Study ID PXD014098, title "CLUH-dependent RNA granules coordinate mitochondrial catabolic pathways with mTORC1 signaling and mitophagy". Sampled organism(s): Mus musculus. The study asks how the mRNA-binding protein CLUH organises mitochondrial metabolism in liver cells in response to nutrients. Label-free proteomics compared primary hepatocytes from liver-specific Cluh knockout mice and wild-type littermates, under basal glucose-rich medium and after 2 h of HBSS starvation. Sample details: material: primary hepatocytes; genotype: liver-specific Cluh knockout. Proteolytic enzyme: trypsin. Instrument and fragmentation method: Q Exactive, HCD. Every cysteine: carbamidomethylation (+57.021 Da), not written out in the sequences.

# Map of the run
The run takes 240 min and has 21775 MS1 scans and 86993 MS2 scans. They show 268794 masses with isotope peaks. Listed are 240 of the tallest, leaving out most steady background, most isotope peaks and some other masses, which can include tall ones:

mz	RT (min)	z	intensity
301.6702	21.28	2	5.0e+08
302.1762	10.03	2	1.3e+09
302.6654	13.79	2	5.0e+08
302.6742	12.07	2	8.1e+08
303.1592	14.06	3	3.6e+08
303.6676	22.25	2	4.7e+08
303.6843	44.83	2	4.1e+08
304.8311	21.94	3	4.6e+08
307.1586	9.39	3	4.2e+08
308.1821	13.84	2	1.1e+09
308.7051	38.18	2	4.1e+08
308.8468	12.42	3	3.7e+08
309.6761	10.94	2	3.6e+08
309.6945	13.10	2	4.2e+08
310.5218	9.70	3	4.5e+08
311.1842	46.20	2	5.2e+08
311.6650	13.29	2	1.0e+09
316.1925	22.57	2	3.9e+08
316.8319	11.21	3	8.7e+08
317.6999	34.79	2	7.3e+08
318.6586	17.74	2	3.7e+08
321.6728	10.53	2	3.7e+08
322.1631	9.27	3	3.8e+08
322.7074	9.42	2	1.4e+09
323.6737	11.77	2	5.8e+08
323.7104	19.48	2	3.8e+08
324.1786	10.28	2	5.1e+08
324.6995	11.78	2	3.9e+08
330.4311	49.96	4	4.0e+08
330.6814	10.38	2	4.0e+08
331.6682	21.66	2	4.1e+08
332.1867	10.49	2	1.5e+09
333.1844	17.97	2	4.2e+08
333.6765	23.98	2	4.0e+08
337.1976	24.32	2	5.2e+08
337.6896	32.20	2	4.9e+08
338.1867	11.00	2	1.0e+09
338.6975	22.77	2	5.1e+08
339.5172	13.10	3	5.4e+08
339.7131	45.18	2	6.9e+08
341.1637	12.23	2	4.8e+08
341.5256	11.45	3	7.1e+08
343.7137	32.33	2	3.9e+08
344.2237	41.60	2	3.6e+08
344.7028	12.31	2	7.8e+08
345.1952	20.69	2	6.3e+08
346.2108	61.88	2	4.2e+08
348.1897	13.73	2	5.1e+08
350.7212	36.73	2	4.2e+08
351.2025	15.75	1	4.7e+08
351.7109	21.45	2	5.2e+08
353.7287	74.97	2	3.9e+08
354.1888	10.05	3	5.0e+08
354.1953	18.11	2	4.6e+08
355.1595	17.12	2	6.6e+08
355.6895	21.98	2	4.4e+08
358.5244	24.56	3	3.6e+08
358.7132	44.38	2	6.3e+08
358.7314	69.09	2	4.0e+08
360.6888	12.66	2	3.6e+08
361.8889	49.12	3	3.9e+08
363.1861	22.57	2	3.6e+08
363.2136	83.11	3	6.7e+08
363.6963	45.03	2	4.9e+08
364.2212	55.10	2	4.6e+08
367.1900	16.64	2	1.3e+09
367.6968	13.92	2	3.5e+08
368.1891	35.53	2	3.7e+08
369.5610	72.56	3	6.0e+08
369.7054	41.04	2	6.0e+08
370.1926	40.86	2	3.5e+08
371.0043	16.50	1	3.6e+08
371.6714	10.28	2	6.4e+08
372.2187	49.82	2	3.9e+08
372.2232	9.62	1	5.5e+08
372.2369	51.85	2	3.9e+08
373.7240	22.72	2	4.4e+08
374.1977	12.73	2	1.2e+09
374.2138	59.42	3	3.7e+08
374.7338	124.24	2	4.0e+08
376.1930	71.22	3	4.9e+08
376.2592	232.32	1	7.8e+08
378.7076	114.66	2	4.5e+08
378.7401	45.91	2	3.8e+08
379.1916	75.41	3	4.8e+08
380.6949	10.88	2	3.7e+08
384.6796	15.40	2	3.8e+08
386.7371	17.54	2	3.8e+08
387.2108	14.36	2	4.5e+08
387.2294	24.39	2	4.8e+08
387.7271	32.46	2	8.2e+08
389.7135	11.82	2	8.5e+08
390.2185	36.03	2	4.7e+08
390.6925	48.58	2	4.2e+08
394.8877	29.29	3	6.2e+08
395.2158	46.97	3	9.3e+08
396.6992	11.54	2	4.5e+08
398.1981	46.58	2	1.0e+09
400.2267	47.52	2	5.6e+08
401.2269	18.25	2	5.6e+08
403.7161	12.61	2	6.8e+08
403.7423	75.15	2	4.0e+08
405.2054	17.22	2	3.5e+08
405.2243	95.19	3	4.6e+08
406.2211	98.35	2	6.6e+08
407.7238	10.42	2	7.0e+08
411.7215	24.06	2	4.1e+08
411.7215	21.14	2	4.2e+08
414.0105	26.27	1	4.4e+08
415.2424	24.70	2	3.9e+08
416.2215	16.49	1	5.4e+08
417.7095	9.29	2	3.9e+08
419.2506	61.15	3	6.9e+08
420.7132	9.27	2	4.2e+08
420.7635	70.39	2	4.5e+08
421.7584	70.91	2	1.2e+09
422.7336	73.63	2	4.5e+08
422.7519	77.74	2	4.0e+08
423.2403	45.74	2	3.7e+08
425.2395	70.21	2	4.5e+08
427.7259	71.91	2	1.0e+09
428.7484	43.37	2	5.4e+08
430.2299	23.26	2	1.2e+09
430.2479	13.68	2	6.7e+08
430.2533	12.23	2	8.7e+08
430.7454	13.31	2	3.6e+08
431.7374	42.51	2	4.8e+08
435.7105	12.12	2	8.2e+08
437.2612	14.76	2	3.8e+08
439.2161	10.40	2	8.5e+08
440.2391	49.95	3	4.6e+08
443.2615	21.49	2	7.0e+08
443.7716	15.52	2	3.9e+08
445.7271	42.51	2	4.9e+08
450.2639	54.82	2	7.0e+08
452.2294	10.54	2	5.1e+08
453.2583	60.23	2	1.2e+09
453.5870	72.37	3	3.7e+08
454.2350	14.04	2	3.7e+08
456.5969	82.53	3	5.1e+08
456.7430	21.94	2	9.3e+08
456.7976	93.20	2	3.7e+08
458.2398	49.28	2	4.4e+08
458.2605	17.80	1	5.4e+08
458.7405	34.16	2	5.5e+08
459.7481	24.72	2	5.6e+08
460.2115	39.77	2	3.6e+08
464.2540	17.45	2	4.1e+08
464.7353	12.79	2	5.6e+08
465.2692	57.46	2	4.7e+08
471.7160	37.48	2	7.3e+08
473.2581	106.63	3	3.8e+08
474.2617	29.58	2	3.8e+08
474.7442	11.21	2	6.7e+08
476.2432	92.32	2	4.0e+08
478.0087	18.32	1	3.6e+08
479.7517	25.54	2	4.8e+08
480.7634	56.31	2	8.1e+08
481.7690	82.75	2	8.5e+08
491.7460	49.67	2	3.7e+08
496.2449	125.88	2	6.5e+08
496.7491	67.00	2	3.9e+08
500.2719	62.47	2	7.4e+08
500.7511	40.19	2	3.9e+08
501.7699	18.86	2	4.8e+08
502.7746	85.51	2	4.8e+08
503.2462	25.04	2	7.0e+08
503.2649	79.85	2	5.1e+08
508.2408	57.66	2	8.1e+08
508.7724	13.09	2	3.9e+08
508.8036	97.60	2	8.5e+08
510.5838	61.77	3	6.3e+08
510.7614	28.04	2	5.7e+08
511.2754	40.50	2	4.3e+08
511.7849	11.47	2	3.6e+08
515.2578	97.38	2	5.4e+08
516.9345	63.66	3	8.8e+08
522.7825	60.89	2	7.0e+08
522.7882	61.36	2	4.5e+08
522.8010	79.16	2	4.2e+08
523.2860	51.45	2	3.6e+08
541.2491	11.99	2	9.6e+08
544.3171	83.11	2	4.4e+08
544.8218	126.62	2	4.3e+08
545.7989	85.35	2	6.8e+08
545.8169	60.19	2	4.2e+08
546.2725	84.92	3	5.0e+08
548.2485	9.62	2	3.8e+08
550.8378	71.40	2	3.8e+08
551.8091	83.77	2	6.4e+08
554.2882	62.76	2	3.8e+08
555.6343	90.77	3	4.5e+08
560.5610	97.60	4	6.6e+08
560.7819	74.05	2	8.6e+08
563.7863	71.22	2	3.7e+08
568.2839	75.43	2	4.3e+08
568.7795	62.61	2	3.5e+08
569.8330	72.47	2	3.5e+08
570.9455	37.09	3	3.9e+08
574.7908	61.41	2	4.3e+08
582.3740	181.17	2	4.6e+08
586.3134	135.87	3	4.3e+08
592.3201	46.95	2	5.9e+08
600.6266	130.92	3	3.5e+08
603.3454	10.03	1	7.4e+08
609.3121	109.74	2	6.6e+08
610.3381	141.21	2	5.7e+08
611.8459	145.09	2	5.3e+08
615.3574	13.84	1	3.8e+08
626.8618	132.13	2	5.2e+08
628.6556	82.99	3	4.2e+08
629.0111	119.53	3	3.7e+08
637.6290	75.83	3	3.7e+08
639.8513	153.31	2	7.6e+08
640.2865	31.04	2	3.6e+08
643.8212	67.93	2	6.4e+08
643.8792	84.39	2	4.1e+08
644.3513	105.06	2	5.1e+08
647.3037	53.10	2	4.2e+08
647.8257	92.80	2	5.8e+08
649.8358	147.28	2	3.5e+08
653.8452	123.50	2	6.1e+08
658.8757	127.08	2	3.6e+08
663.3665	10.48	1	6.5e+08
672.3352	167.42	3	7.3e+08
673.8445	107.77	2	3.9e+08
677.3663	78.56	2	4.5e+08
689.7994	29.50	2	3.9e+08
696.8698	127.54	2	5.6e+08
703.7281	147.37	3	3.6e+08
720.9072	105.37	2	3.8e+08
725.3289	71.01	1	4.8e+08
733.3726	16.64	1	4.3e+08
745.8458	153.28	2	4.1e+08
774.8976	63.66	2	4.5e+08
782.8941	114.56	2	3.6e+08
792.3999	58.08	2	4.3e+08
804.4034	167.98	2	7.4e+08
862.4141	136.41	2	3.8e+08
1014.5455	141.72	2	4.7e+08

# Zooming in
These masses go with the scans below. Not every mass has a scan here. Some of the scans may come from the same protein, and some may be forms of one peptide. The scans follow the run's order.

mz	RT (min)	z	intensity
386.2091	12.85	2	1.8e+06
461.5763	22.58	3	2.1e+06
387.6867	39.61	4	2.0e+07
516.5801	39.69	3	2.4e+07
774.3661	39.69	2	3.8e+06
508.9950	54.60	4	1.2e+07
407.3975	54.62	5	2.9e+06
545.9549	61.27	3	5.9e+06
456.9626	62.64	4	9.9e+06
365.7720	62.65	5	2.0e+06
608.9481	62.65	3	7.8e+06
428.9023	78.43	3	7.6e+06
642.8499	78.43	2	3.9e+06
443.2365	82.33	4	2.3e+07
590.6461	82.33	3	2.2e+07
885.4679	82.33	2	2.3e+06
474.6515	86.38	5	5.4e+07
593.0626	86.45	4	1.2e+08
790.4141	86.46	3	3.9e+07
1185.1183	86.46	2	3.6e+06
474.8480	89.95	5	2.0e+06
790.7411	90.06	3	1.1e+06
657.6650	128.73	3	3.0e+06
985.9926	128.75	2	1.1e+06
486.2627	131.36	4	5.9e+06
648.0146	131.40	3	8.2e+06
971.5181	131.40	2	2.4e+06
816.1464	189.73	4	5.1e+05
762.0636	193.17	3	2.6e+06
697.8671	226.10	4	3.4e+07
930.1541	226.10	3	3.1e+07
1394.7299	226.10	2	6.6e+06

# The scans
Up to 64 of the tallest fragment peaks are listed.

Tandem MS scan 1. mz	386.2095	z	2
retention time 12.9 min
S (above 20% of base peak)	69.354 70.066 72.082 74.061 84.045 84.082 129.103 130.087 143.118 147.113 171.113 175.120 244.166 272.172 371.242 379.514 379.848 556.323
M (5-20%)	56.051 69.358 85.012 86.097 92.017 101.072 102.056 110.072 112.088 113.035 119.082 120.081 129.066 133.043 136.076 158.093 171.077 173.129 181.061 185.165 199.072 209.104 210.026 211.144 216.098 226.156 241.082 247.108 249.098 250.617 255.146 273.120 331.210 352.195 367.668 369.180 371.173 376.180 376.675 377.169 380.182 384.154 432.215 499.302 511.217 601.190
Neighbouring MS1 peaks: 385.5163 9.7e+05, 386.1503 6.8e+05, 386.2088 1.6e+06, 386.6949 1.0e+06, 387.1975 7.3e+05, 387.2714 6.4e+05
Sequence: TNGQVPR
Probability: 99%
Peak assignments: 72.082 (imm V); 74.061 (a1); 272.172 (y2); 175.120 (y1); 70.066 (imm P); 84.045 (imm Q-NH3); 371.242 (y3); 556.323 (y5); 216.098 (b2); 273.120 (b3); 112.088 (imm R-NH3); 199.072 (b2-NH3); 101.072 (imm Q); 255.146 (y2-NH3); 158.093 (y1-NH3); 384.154 (b4-NH3); 499.302 (y4)

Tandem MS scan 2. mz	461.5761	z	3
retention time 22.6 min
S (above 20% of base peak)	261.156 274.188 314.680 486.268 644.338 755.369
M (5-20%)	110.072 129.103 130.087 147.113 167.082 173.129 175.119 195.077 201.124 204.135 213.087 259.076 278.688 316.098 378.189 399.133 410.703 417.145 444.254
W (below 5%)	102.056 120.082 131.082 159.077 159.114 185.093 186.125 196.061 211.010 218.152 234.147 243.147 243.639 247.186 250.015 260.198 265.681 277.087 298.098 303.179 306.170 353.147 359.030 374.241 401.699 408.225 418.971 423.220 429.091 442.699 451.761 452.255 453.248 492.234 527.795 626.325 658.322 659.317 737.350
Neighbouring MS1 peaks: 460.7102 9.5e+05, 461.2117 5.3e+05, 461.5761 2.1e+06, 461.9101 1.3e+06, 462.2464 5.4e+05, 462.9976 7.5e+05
Sequence: RRLSDPPEEAGR
Probability: 90%
Peak assignments: 314.680 (b5²⁺); 755.369 (y7); 175.119 (y1); 378.189 (y7²⁺); 306.170 (b5-NH3²⁺); 658.322 (y6); 102.056 (imm E); 303.179 (y3)

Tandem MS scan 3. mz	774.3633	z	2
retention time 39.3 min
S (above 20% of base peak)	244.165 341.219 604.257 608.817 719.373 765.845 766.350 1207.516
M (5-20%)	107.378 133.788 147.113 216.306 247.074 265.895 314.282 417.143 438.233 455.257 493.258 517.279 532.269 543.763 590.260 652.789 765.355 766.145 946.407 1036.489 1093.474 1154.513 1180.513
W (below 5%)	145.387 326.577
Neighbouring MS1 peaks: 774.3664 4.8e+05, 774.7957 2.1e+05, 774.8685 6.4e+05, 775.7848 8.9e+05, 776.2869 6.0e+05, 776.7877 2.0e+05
Sequence: SGRSYHEEFNPPK
Probability: 90%
Peak assignments: 341.219 (y3); 1207.516 (b10); 604.257 (b10²⁺); 244.165 (y2); 766.350 (parent-NH3²⁺ iso1); 765.845 (parent-NH3²⁺); 652.789 (b11²⁺); 946.407 (b8); 1093.474 (b9); 455.257 (y4); 765.355 (parent-H2O²⁺); 438.233 (y4-NH3); 147.113 (y1)

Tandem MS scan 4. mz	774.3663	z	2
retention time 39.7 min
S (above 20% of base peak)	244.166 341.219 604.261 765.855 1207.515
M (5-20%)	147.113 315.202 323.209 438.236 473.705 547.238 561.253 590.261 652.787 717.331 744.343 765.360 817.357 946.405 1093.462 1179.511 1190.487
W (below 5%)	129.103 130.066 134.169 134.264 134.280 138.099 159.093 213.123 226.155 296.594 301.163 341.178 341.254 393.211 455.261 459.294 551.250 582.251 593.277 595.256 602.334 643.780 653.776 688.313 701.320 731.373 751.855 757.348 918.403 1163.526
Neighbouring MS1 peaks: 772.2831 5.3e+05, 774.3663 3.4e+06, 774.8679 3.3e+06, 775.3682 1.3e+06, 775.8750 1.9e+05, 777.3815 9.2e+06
The same precursor as scan 3 and at about the same time. The peaks in common include that scan's b9, b10, b10²⁺, b11²⁺, y1, y2, y3 and y4.
Sequence: SGRSYHEEFNPPK
Probability: 99%
Peak assignments: 341.219 (y3); 1207.515 (b10); 604.261 (b10²⁺); 765.855 (parent-NH3²⁺); 244.166 (y2); 652.787 (b11²⁺); 1093.462 (b9); 1179.511 (a10); 946.405 (b8); 438.236 (y4-NH3); 765.360 (parent-H2O²⁺); 817.357 (b7); 547.238 (b9²⁺); 147.113 (y1); 323.209 (y3-H2O); 473.705 (b8²⁺); 1190.487 (b10-NH3); 595.256 (b10-H2O²⁺); 226.155 (y2-H2O); 602.334 (y5); 129.103 (y1-H2O); 688.313 (b6); 455.261 (y4); 701.320 (b12²⁺); 301.163 (b3); 643.780 (b11-H2O²⁺); 731.373 (y6); 918.403 (a8); 551.250 (b5)

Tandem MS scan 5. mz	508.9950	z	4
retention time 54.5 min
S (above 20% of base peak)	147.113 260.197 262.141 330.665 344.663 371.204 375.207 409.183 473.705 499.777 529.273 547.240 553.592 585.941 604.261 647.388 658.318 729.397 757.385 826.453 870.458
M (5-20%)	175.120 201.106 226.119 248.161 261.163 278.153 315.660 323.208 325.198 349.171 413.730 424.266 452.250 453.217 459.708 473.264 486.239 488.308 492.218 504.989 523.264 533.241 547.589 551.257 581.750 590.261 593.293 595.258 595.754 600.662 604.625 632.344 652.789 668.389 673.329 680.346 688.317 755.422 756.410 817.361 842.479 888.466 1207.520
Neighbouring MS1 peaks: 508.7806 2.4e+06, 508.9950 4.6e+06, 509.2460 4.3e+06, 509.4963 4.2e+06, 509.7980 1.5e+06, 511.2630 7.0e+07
Relative to scan 4, the neutral mass is about 485.23 Da heavier. Recurring here: scan 4's b6, b7, b8²⁺, b9²⁺, b10, b10²⁺, b11²⁺ and y1. Moved by the same mass: scan 4's y2 to 729.397 (y6 here), y3 to 826.453 (y7 here).
Sequence: SGRSYHEEFNPPKEPMK
Probability: 99%
Peak assignments: 147.113 (y1); 604.261 (b10²⁺); 473.705 (b8²⁺); 547.240 (b9²⁺); 344.663 (b6²⁺); 409.183 (b7²⁺); 729.397 (y6); 375.207 (y3); 553.592 (b14³⁺); 826.453 (y7); 585.941 (b15³⁺); 413.730 (y7²⁺); 688.317 (b6); 551.257 (b5); 1207.520 (b10); 652.789 (b11²⁺); 323.208 (internal PPK); 486.239 (y4-H2O); 673.329 (y11²⁺); 452.250 (internal PPKE); 278.153 (y2); 680.346 (internal PPKEPM); 523.264 (a5); 632.344 (y5); 595.258 (b10-H2O²⁺); 817.361 (b7)

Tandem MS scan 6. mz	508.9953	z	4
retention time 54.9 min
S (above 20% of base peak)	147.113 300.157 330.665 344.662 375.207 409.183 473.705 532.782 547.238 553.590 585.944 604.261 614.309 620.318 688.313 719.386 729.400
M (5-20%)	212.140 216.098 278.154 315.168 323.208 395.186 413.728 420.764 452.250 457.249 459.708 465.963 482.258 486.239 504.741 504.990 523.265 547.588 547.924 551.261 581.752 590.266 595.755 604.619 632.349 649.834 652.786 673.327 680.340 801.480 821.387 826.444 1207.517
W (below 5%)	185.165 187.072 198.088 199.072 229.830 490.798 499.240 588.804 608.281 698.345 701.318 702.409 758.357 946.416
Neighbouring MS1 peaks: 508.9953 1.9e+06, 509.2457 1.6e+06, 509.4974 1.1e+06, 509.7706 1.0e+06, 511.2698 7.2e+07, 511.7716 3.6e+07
The same precursor as scan 5 and at about the same time. The peaks in common include scan 5's y1, y2, y3, y5, y6, y7, y7²⁺ and y11²⁺.
Sequence: SGRSYHEEFNPPKEPMK
Probability: 99%
Peak assignments: 604.261 (b10²⁺); 473.705 (b8²⁺); 344.662 (b6²⁺); 409.183 (b7²⁺); 147.113 (y1); 547.238 (b9²⁺); 375.207 (y3); 585.944 (b15³⁺); 553.590 (b14³⁺); 729.400 (y6); 688.313 (b6); 413.728 (y7²⁺); 826.444 (y7); 504.741 (parent-NH3⁴⁺); 1207.517 (b10); 595.755 (b10-NH3²⁺); 551.261 (b5); 323.208 (internal PPK); 673.327 (y11²⁺); 652.786 (b11²⁺); 632.349 (y5); 486.239 (y4-H2O); 680.340 (internal PPKEPM); 523.265 (a5); 504.990 (parent-NH3⁴⁺ iso1); 452.250 (internal PPKE); 278.154 (y2); 946.416 (b8); 701.318 (b12²⁺)

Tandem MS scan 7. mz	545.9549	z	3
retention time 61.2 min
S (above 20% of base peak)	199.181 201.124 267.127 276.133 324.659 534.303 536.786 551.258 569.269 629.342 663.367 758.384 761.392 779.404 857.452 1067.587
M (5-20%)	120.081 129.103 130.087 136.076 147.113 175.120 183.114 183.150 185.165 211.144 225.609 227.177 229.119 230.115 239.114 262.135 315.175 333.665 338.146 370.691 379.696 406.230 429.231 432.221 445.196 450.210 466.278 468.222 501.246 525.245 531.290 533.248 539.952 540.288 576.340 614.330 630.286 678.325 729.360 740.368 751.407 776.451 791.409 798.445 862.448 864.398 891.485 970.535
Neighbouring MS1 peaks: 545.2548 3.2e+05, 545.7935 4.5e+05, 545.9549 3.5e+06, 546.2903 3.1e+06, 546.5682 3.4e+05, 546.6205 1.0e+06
Sequence: HTQTTPLVEYYRK
Probability: 99%
Peak assignments: 758.384 (y5); 857.452 (y6); 629.342 (y4); 551.258 (b5-H2O); 569.269 (b5); 779.404 (b7); 276.133 (b5-H2O²⁺); 201.124 (internal VE-CO); 324.659 (b6-H2O²⁺); 1067.587 (y8); 534.303 (y8²⁺); 761.392 (b7-H2O); 239.114 (b2); 183.150 (internal PL-CO); 466.278 (y3); 370.691 (y5-H2O²⁺); 136.076 (imm Y); 540.288 (parent-H2O³⁺ iso1); 147.113 (y1); 970.535 (y7); 429.231 (y6²⁺); 539.952 (parent-H2O³⁺); 129.103 (y1-H2O); 333.665 (b6²⁺); 450.210 (b4-H2O); 211.144 (internal PL); 229.119 (internal VE); 130.087 (y1-NH3); 468.222 (b4); 315.175 (y4²⁺); 379.696 (y5²⁺); 230.115 (internal TQ); 740.368 (y5-H2O); 225.609 (b4-H2O²⁺); 751.407 (a7)

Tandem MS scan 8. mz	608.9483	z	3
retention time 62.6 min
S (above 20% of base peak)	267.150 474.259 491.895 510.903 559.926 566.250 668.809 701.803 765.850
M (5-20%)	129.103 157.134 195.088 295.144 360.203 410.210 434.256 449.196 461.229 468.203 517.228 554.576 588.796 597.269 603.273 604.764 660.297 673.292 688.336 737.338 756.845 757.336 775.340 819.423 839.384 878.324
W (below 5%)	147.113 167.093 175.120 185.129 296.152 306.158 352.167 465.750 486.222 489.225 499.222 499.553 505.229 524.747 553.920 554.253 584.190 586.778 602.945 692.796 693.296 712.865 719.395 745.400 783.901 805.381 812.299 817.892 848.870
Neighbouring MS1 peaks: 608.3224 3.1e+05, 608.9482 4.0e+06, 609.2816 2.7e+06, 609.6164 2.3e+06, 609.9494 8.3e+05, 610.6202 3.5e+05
Sequence: FFGHCNDLDREMRK
Probability: 99%
Peak assignments: 765.850 (y12²⁺); 267.150 (a2); 668.809 (y10²⁺); 510.903 (y12³⁺); 559.926 (y13³⁺); 491.895 (y11³⁺); 474.259 (y7²⁺); 839.384 (y13²⁺); 737.338 (y11²⁺); 757.336 (y12-NH3²⁺); 195.088 (internal GH); 295.144 (b2); 360.203 (y5²⁺); 129.103 (y1-H2O); 603.273 (parent-NH3³⁺); 588.796 (y9²⁺); 878.324 (b7); 434.256 (y3); 756.845 (y12-H2O²⁺); 461.229 (a4); 660.297 (y10-NH3²⁺); 167.093 (internal GH-CO); 602.945 (parent-H2O³⁺); 352.167 (b3); 719.395 (y5); 489.225 (b4); 147.113 (y1); 465.750 (y7-NH3²⁺)

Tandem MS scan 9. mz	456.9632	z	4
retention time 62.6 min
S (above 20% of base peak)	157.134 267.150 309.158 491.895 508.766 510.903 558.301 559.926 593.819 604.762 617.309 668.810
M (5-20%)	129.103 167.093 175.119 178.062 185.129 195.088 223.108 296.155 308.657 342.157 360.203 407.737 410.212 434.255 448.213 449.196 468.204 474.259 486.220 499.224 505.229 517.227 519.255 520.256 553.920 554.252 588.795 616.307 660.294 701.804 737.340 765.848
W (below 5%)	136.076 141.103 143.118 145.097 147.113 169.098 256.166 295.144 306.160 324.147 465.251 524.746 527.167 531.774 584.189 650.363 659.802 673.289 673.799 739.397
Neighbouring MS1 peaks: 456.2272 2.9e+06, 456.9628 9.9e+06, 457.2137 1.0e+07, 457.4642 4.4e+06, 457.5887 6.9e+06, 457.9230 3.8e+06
Same neutral mass as scan 8, at another charge and at about the same time. Recurring here: scan 8's y7²⁺, y9²⁺, y10²⁺, y11²⁺, y11³⁺, y12²⁺, y12³⁺ and y13³⁺.
Sequence: FFGHCNDLDREMRK
Probability: 99%
Peak assignments: 668.810 (y10²⁺); 510.903 (y12³⁺); 491.895 (y11³⁺); 559.926 (y13³⁺); 267.150 (a2); 474.259 (y7²⁺); 588.795 (y9²⁺); 360.203 (y5²⁺); 660.294 (y10-NH3²⁺); 342.157 (internal FGH); 737.340 (y11²⁺); 765.848 (y12²⁺); 129.103 (y1-H2O); 434.255 (y3); 465.251 (y7-H2O²⁺); 659.802 (y10-H2O²⁺); 531.774 (y8²⁺); 147.113 (y1); 295.144 (b2); 527.167 (internal HCND)

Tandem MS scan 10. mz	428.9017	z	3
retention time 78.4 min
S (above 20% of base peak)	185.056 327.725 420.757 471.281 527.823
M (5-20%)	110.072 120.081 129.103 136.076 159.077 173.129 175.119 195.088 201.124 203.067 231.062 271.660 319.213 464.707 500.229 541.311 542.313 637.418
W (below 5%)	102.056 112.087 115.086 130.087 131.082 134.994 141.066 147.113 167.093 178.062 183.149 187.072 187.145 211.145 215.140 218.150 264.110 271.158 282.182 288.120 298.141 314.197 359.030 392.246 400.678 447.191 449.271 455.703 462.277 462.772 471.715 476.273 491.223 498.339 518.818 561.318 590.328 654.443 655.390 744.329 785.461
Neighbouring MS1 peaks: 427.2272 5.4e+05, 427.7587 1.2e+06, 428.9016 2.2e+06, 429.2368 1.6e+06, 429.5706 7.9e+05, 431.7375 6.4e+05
Sequence: DDITGEPLIRR
Probability: 99%
Peak assignments: 471.281 (y8²⁺); 327.725 (y5²⁺); 527.823 (y9²⁺); 420.757 (y7²⁺); 231.062 (b2); 175.119 (y1); 203.067 (a2); 159.077 (internal TG); 637.418 (y5-NH3); 319.213 (y5-NH3²⁺); 654.443 (y5); 102.056 (imm E); 183.149 (internal PL-CO); 131.082 (internal TG-CO); 288.120 (internal TGE); 518.818 (y9-H2O²⁺); 187.072 (internal GE); 462.772 (y8-NH3²⁺); 187.145 (internal IT-CO); 462.277 (y8-H2O²⁺); 211.145 (internal PL); 141.066 (internal TG-H2O); 215.140 (internal IT); 314.197 (y2-NH3); 392.246 (y6²⁺); 112.087 (imm R-NH3)

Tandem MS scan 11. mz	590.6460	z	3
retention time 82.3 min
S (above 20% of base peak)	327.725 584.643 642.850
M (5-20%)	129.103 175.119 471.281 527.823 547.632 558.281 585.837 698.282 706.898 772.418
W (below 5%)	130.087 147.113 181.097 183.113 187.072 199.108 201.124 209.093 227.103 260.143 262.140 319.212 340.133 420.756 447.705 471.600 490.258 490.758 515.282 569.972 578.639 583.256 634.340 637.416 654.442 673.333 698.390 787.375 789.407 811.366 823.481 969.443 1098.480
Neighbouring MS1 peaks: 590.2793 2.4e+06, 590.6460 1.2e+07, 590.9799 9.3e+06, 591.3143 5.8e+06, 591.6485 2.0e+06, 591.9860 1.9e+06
Compared with scan 10, this peptide measures about 485.23 Da heavier. Shared peaks include scan 10's y1, y5, y5²⁺, y7²⁺, y8²⁺ and y9²⁺.
Sequence: EPMKDDITGEPLIRR
Probability: 99%
Peak assignments: 584.643 (parent-H2O³⁺); 642.850 (y11²⁺); 327.725 (y5²⁺); 527.823 (y9²⁺); 706.898 (y12²⁺); 772.418 (y13²⁺); 547.632 (y14³⁺); 175.119 (y1); 698.282 (b6-H2O); 471.281 (y8²⁺); 209.093 (b2-H2O); 654.442 (y5); 260.143 (internal MK); 637.416 (y5-NH3); 515.282 (y13³⁺); 471.600 (y12³⁺); 583.256 (b5-H2O); 340.133 (b3-H2O); 420.756 (y7²⁺); 969.443 (b9-H2O); 199.108 (a2); 319.212 (y5-NH3²⁺); 1098.480 (b10-H2O); 811.366 (b7-H2O); 789.407 (b14-H2O²⁺); 823.481 (y7-NH3); 698.390 (y12-NH3²⁺); 634.340 (y11-NH3²⁺); 227.103 (b2); 187.072 (internal GE)

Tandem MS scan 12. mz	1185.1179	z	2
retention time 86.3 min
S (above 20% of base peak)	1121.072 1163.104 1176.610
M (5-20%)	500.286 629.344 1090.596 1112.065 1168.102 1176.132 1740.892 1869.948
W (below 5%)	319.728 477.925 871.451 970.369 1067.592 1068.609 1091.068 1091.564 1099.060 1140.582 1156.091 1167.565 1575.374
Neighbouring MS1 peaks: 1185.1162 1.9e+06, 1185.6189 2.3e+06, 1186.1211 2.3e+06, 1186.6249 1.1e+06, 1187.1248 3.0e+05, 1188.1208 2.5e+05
Sequence: TRLEAYHTQTTPLVEYYRK
Probability: 90%
Peak assignments: 1176.610 (parent-NH3²⁺); 1176.132 (parent-H2O²⁺); 1112.065 (b18²⁺); 1740.892 (b15); 629.344 (y4); 500.286 (b4); 1869.948 (y15); 1067.592 (y8); 871.451 (b7)

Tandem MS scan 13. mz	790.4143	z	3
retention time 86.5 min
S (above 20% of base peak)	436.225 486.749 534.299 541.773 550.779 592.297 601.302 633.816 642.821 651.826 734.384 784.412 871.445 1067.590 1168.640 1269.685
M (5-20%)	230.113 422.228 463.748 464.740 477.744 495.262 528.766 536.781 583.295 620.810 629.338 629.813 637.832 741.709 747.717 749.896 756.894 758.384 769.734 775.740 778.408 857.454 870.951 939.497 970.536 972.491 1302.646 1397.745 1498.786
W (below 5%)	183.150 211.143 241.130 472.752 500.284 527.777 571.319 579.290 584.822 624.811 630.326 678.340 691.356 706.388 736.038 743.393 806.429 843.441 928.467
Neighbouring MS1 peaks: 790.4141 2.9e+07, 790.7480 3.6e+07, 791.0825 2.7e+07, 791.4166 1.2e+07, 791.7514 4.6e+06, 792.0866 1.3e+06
Same neutral mass as scan 12, in a different charge state and at about the same time. Recurring here: that scan's b4, b7, y4 and y8.
Sequence: TRLEAYHTQTTPLVEYYRK
Probability: 99%
Peak assignments: 1067.590 (y8); 784.412 (parent-H2O³⁺); 642.821 (b11-H2O²⁺); 592.297 (b10-H2O²⁺); 550.779 (b9²⁺); 1269.685 (y10); 734.384 (b6); 871.445 (b7); 486.749 (b8²⁺); 651.826 (b11²⁺); 436.225 (b7²⁺); 534.299 (y8²⁺); 541.773 (b9-H2O²⁺); 601.302 (b10²⁺); 1168.640 (y9); 857.454 (y6); 758.384 (y5); 1397.745 (y11); 477.744 (b8-H2O²⁺); 629.338 (y4); 972.491 (b8); 756.894 (b13²⁺); 1302.646 (b11); 1498.786 (y12); 970.536 (y7); 230.113 (internal TQ); 749.896 (y12²⁺); 870.951 (b15²⁺); 806.429 (b14²⁺); 183.150 (internal PL-CO); 500.284 (b4); 584.822 (y9²⁺); 571.319 (b5); 706.388 (a6); 211.143 (internal PL); 241.130 (b2-NH3)

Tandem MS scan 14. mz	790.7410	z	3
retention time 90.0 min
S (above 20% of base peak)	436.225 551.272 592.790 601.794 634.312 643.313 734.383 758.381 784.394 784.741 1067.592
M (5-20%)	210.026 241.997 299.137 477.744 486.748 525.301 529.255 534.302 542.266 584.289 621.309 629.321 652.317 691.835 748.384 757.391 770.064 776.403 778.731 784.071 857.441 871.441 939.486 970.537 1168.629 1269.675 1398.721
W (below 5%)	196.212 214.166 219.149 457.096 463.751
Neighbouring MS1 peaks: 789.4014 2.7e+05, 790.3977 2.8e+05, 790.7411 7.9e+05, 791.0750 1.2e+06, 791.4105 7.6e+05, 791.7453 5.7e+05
Compared with scan 13, this peptide measures about 0.98 Da heavier. The peaks in common include scan 13's b8²⁺, y5, y6, y7, y8, y8²⁺, y9 and y10. Shifted by that mass, divided by the ion's charge: that scan's b9²⁺ to 551.272, b10²⁺ to 601.794, b11²⁺ to 652.317, b13²⁺ to 757.391, y11 to 1398.721.
Sequence: TRLEAYHTQ(deam)TTPLVEYYRK
Probability: 99%
Peak assignments: 1067.592 (y8); 784.741 (parent-H2O³⁺); 592.790 (b10-H2O²⁺); 551.272 (b9²⁺); 734.383 (b6); 436.225 (b7²⁺); 758.381 (y5); 601.794 (b10²⁺); 643.313 (b11-H2O²⁺); 871.441 (b7); 534.302 (y8²⁺); 1168.629 (y9); 652.317 (b11²⁺); 486.748 (b8²⁺); 857.441 (y6); 748.384 (b13-H2O²⁺); 542.266 (b9-H2O²⁺); 1269.675 (y10); 477.744 (b8-H2O²⁺); 1398.721 (y11); 970.537 (y7); 757.391 (b13²⁺); 691.835 (b12-H2O²⁺); 525.301 (y8-H2O²⁺)

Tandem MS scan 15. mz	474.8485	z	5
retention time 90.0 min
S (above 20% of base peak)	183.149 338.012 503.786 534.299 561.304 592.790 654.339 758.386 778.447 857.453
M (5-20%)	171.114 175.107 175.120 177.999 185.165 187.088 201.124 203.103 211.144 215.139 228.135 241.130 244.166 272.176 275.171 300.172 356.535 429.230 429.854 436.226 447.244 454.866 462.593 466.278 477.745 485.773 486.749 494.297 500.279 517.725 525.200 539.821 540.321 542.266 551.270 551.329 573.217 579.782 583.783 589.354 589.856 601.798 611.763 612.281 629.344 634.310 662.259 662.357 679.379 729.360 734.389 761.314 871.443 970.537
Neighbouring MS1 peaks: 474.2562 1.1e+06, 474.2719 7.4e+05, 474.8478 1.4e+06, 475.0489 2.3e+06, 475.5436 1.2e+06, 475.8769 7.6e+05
Same neutral mass as scan 14, in a different charge state and at about the same time. Recurring here: scan 14's b7²⁺, b8²⁺, b9²⁺, b10²⁺, y5, y6, y7 and y8²⁺.
Sequence: TRLEAYHTQ(deam)TTPLVEYYRK
Probability: 98%
Peak assignments: 534.299 (y8²⁺); 592.790 (b10-H2O²⁺); 758.386 (y5); 857.453 (y6); 356.535 (y8³⁺); 629.344 (y4); 601.798 (b10²⁺); 551.270 (b9²⁺); 734.389 (b6); 486.749 (b8²⁺); 542.266 (b9-H2O²⁺); 429.230 (y6²⁺); 485.773 (y7²⁺); 477.745 (b8-H2O²⁺); 970.537 (y7); 871.443 (b7); 612.281 (internal EYYR); 466.278 (y3); 436.226 (b7²⁺); 500.279 (b4); 241.130 (b2-NH3)

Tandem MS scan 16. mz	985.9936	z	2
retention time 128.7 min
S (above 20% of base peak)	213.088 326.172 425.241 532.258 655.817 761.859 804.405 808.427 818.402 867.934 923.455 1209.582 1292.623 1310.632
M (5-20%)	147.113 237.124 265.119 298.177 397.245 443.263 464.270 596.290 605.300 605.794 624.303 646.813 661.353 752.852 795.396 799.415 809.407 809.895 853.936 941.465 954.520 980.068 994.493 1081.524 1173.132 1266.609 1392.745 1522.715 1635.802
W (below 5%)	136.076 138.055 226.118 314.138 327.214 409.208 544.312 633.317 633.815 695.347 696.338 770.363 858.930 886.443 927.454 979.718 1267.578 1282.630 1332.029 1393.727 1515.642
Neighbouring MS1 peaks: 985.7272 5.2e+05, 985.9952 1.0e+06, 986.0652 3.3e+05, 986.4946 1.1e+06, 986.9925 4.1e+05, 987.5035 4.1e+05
Sequence: RGIHCAIDASQTPDIVFA
Probability: 99%
Peak assignments: 761.859 (b14²⁺); 818.402 (b15²⁺); 1310.632 (b12); 655.817 (b12²⁺); 867.934 (b16²⁺); 326.172 (internal PDI); 532.258 (b10-H2O²⁺); 213.088 (internal PD); 1292.623 (b12-H2O); 808.427 (b7); 1209.582 (b11); 923.455 (b8); 425.241 (internal PDIV); 752.852 (b14-H2O²⁺); 661.353 (y6); 646.813 (b12-H2O²⁺); 605.300 (b11²⁺); 809.407 (b15-H2O²⁺); 596.290 (b11-H2O²⁺); 994.493 (b9); 1522.715 (b14); 1081.524 (b10); 941.465 (b17²⁺); 464.270 (b4); 809.895 (b15-NH3²⁺); 237.124 (y2); 624.303 (b5); 1635.802 (b15); 327.214 (b3); 695.347 (b6); 1282.630 (a12); 858.930 (b16-H2O²⁺)

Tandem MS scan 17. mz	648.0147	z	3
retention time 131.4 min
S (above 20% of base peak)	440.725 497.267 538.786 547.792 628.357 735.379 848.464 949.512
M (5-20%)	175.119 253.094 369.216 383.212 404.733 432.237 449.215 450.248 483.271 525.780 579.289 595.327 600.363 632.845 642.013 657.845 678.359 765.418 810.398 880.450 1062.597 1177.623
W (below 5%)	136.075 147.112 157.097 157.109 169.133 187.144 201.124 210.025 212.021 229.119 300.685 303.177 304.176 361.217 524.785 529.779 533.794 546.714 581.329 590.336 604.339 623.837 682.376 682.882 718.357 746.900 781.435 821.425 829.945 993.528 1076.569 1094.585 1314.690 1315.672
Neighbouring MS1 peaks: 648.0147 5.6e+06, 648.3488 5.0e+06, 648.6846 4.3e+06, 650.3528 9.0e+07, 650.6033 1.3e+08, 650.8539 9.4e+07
Sequence: RFQPVHDLTIGVEFGAR
Probability: 99%
Peak assignments: 440.725 (b7²⁺); 735.379 (y7); 538.786 (b9-H2O²⁺); 628.357 (b5); 848.464 (y8); 949.512 (y9); 497.267 (b8²⁺); 547.792 (b9²⁺); 432.237 (b3); 1177.623 (y11); 383.212 (b6²⁺); 1062.597 (y10); 450.248 (y4); 600.363 (a5); 579.289 (y5); 678.359 (y6); 253.094 (internal HD); 632.845 (b11²⁺); 880.450 (b7); 765.418 (b6); 642.013 (parent-H2O³⁺); 449.215 (internal PVHD); 595.327 (b10-H2O²⁺); 657.845 (y12²⁺); 175.119 (y1); 746.900 (b13²⁺); 604.339 (b10²⁺); 1314.690 (y12); 623.837 (b11-H2O²⁺); 303.177 (y3); 201.124 (internal DL-CO); 1094.585 (b9); 993.528 (b8); 1076.569 (b9-H2O); 157.097 (internal GV); 229.119 (internal DL); 304.176 (b2); 718.357 (y7-NH3); 157.109 (y1-H2O); 682.882 (b12²⁺ iso1); 682.376 (b12²⁺)

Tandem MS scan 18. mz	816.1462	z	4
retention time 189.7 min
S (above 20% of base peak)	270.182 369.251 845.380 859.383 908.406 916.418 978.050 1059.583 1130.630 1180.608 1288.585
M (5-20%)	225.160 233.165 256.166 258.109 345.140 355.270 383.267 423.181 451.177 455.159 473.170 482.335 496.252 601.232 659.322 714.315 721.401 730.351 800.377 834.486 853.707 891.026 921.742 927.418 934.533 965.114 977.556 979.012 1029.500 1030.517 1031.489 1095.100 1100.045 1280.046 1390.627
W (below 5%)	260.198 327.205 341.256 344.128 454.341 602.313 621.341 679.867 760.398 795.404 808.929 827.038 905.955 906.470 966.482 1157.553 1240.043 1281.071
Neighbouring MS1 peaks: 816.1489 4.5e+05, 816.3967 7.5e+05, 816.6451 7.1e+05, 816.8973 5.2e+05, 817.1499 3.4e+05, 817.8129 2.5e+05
Sequence: not identified

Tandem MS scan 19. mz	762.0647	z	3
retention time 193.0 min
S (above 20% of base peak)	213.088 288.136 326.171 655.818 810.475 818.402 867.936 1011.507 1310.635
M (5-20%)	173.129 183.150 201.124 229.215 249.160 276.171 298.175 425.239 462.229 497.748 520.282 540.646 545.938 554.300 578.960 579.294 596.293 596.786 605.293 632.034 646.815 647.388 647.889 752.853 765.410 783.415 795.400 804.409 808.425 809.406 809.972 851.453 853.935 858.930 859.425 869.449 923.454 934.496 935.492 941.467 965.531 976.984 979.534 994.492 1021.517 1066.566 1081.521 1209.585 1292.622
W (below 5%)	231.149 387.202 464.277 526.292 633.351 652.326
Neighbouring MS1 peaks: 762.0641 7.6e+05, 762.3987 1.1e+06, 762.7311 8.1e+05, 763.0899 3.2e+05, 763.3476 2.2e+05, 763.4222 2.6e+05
Compared with scan 16, this peptide measures about 313.20 Da heavier. Shared peaks include scan 16's b10, b11, b11²⁺, b12, b12²⁺, b15²⁺, b16²⁺ and b17²⁺.
Sequence: RGIHCAIDASQTPDIVFASIL
Probability: 99%
Peak assignments: 818.402 (b15²⁺); 867.936 (b16²⁺); 655.818 (b12²⁺); 326.171 (internal PDI); 1310.635 (b12); 1011.507 (b19-H2O²⁺); 213.088 (internal PD); 173.129 (internal SI-CO); 605.293 (b11²⁺); 596.293 (b11-H2O²⁺); 941.467 (b17²⁺); 646.815 (b12-H2O²⁺); 1209.585 (b11); 462.229 (b8²⁺); 425.239 (internal PDIV); 201.124 (internal SI); 923.454 (b8); 859.425 (b16-NH3²⁺); 752.853 (b14-H2O²⁺); 976.984 (b18²⁺); 808.425 (b7); 858.930 (b16-H2O²⁺); 497.748 (b9²⁺); 1292.622 (b12-H2O); 994.492 (b9); 1081.521 (b10); 596.786 (b11-NH3²⁺); 464.277 (b4)

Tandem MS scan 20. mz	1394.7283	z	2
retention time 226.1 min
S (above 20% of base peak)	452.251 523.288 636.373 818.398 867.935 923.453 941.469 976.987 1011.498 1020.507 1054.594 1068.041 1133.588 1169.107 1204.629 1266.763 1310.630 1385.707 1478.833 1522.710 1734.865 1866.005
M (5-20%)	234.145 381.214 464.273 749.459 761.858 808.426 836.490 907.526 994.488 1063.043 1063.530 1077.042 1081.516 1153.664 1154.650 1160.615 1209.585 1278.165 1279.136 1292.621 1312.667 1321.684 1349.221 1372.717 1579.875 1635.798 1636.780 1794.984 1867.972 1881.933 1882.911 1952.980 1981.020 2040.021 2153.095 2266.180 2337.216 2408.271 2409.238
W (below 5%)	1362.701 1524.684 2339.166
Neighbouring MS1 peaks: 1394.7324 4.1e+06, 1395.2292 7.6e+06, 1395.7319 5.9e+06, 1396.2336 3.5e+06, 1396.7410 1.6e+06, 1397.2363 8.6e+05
Relative to scan 19, the neutral mass is about 504.27 Da heavier. The peaks in common include scan 19's b9, b10, b11, b12, b15²⁺, b16²⁺, b17²⁺ and b18²⁺.
Sequence: RGIHCAIDASQTPDIVFASILAAFSK
Probability: 99%
Peak assignments: 923.453 (b8); 1169.107 (b22²⁺); 1068.041 (b20-H2O²⁺); 1011.498 (b19-H2O²⁺); 1133.588 (b21²⁺); 1866.005 (y18); 1204.629 (b23²⁺); 1020.507 (b19²⁺); 867.935 (b16²⁺); 1522.710 (b14); 1310.630 (b12); 976.987 (b18²⁺); 636.373 (y6); 523.288 (y5); 452.251 (y4); 941.469 (b17²⁺); 1478.833 (y14); 1734.865 (b16); 818.398 (b15²⁺); 1054.594 (y10); 1278.165 (b24²⁺); 836.490 (y8); 1209.585 (b11); 2266.180 (b21); 381.214 (y3); 1952.980 (b18); 2337.216 (b22); 2153.095 (b20); 808.426 (b7); 1077.042 (b20²⁺); 1635.798 (b15); 994.488 (b9); 761.858 (b14²⁺); 907.526 (y9); 1881.933 (b17); 1321.684 (b25²⁺); 1292.621 (b12-H2O); 234.145 (y2); 1579.875 (y15); 1153.664 (y11); 464.273 (b4); 749.459 (y7); 1081.516 (b10); 1312.667 (b25-H2O²⁺); 1794.984 (y17); 1981.020 (y19)

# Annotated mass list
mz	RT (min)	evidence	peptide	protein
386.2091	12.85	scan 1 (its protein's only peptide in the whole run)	TNGQVPR	Cln8 (rests on one peptide)
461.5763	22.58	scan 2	RRLSDPPEEAGR	Cmc2
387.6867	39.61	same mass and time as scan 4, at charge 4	SGRSYHEEFNPPK	Ak2
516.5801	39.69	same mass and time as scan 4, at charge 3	SGRSYHEEFNPPK	Ak2
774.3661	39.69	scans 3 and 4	SGRSYHEEFNPPK	Ak2
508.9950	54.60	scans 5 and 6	SGRSYHEEFNPPKEPMK	Ak2
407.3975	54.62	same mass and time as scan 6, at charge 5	SGRSYHEEFNPPKEPMK	Ak2
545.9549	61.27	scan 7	HTQTTPLVEYYRK	Ak2
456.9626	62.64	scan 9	FFGHCNDLDREMRK	Cmc2
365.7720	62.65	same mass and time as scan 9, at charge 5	FFGHCNDLDREMRK	Cmc2
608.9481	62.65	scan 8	FFGHCNDLDREMRK	Cmc2
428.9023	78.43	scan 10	DDITGEPLIRR	Ak2
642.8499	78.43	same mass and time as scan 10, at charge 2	DDITGEPLIRR	Ak2
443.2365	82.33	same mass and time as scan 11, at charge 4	EPMKDDITGEPLIRR	Ak2
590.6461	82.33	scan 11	EPMKDDITGEPLIRR	Ak2
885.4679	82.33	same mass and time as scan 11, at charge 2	EPMKDDITGEPLIRR	Ak2
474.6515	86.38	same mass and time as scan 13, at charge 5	TRLEAYHTQTTPLVEYYRK	Ak2
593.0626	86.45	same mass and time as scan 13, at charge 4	TRLEAYHTQTTPLVEYYRK	Ak2
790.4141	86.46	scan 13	TRLEAYHTQTTPLVEYYRK	Ak2
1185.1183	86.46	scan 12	TRLEAYHTQTTPLVEYYRK	Ak2
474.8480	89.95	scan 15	TRLEAYHTQ(deam)TTPLVEYYRK	Ak2
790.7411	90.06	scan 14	TRLEAYHTQ(deam)TTPLVEYYRK	Ak2
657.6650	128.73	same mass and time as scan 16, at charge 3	RGIHCAIDASQTPDIVFA	Ak2
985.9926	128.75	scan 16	RGIHCAIDASQTPDIVFA	Ak2
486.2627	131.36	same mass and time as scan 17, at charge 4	RFQPVHDLTIGVEFGAR	Rab2a (or a close relative)
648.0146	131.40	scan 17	RFQPVHDLTIGVEFGAR	Rab2a (or a close relative)
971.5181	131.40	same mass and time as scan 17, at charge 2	RFQPVHDLTIGVEFGAR	Rab2a (or a close relative)
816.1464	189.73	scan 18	unlabelled	-
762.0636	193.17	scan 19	RGIHCAIDASQTPDIVFASIL	Ak2
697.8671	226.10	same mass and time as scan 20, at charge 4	RGIHCAIDASQTPDIVFASILAAFSK	Ak2
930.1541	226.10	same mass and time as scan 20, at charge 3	RGIHCAIDASQTPDIVFASILAAFSK	Ak2
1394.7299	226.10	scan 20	RGIHCAIDASQTPDIVFASILAAFSK	Ak2

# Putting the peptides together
- Scans 2, 8 and 9: 2 peptides of COX assembly mitochondrial protein 2 homolog (Cmc2, Q8K199). These scans cover residues 33-46 and 68-79 of its 79 residues.
- Scans 3, 4, 5, 6, 7, 10, 11, 12, 13, 14, 15, 16, 19 and 20: 9 peptides of Adenylate kinase 2, mitochondrial (Ak2, Q9WTP6). These scans cover residues 148-175 and 185-229 of its 239 residues.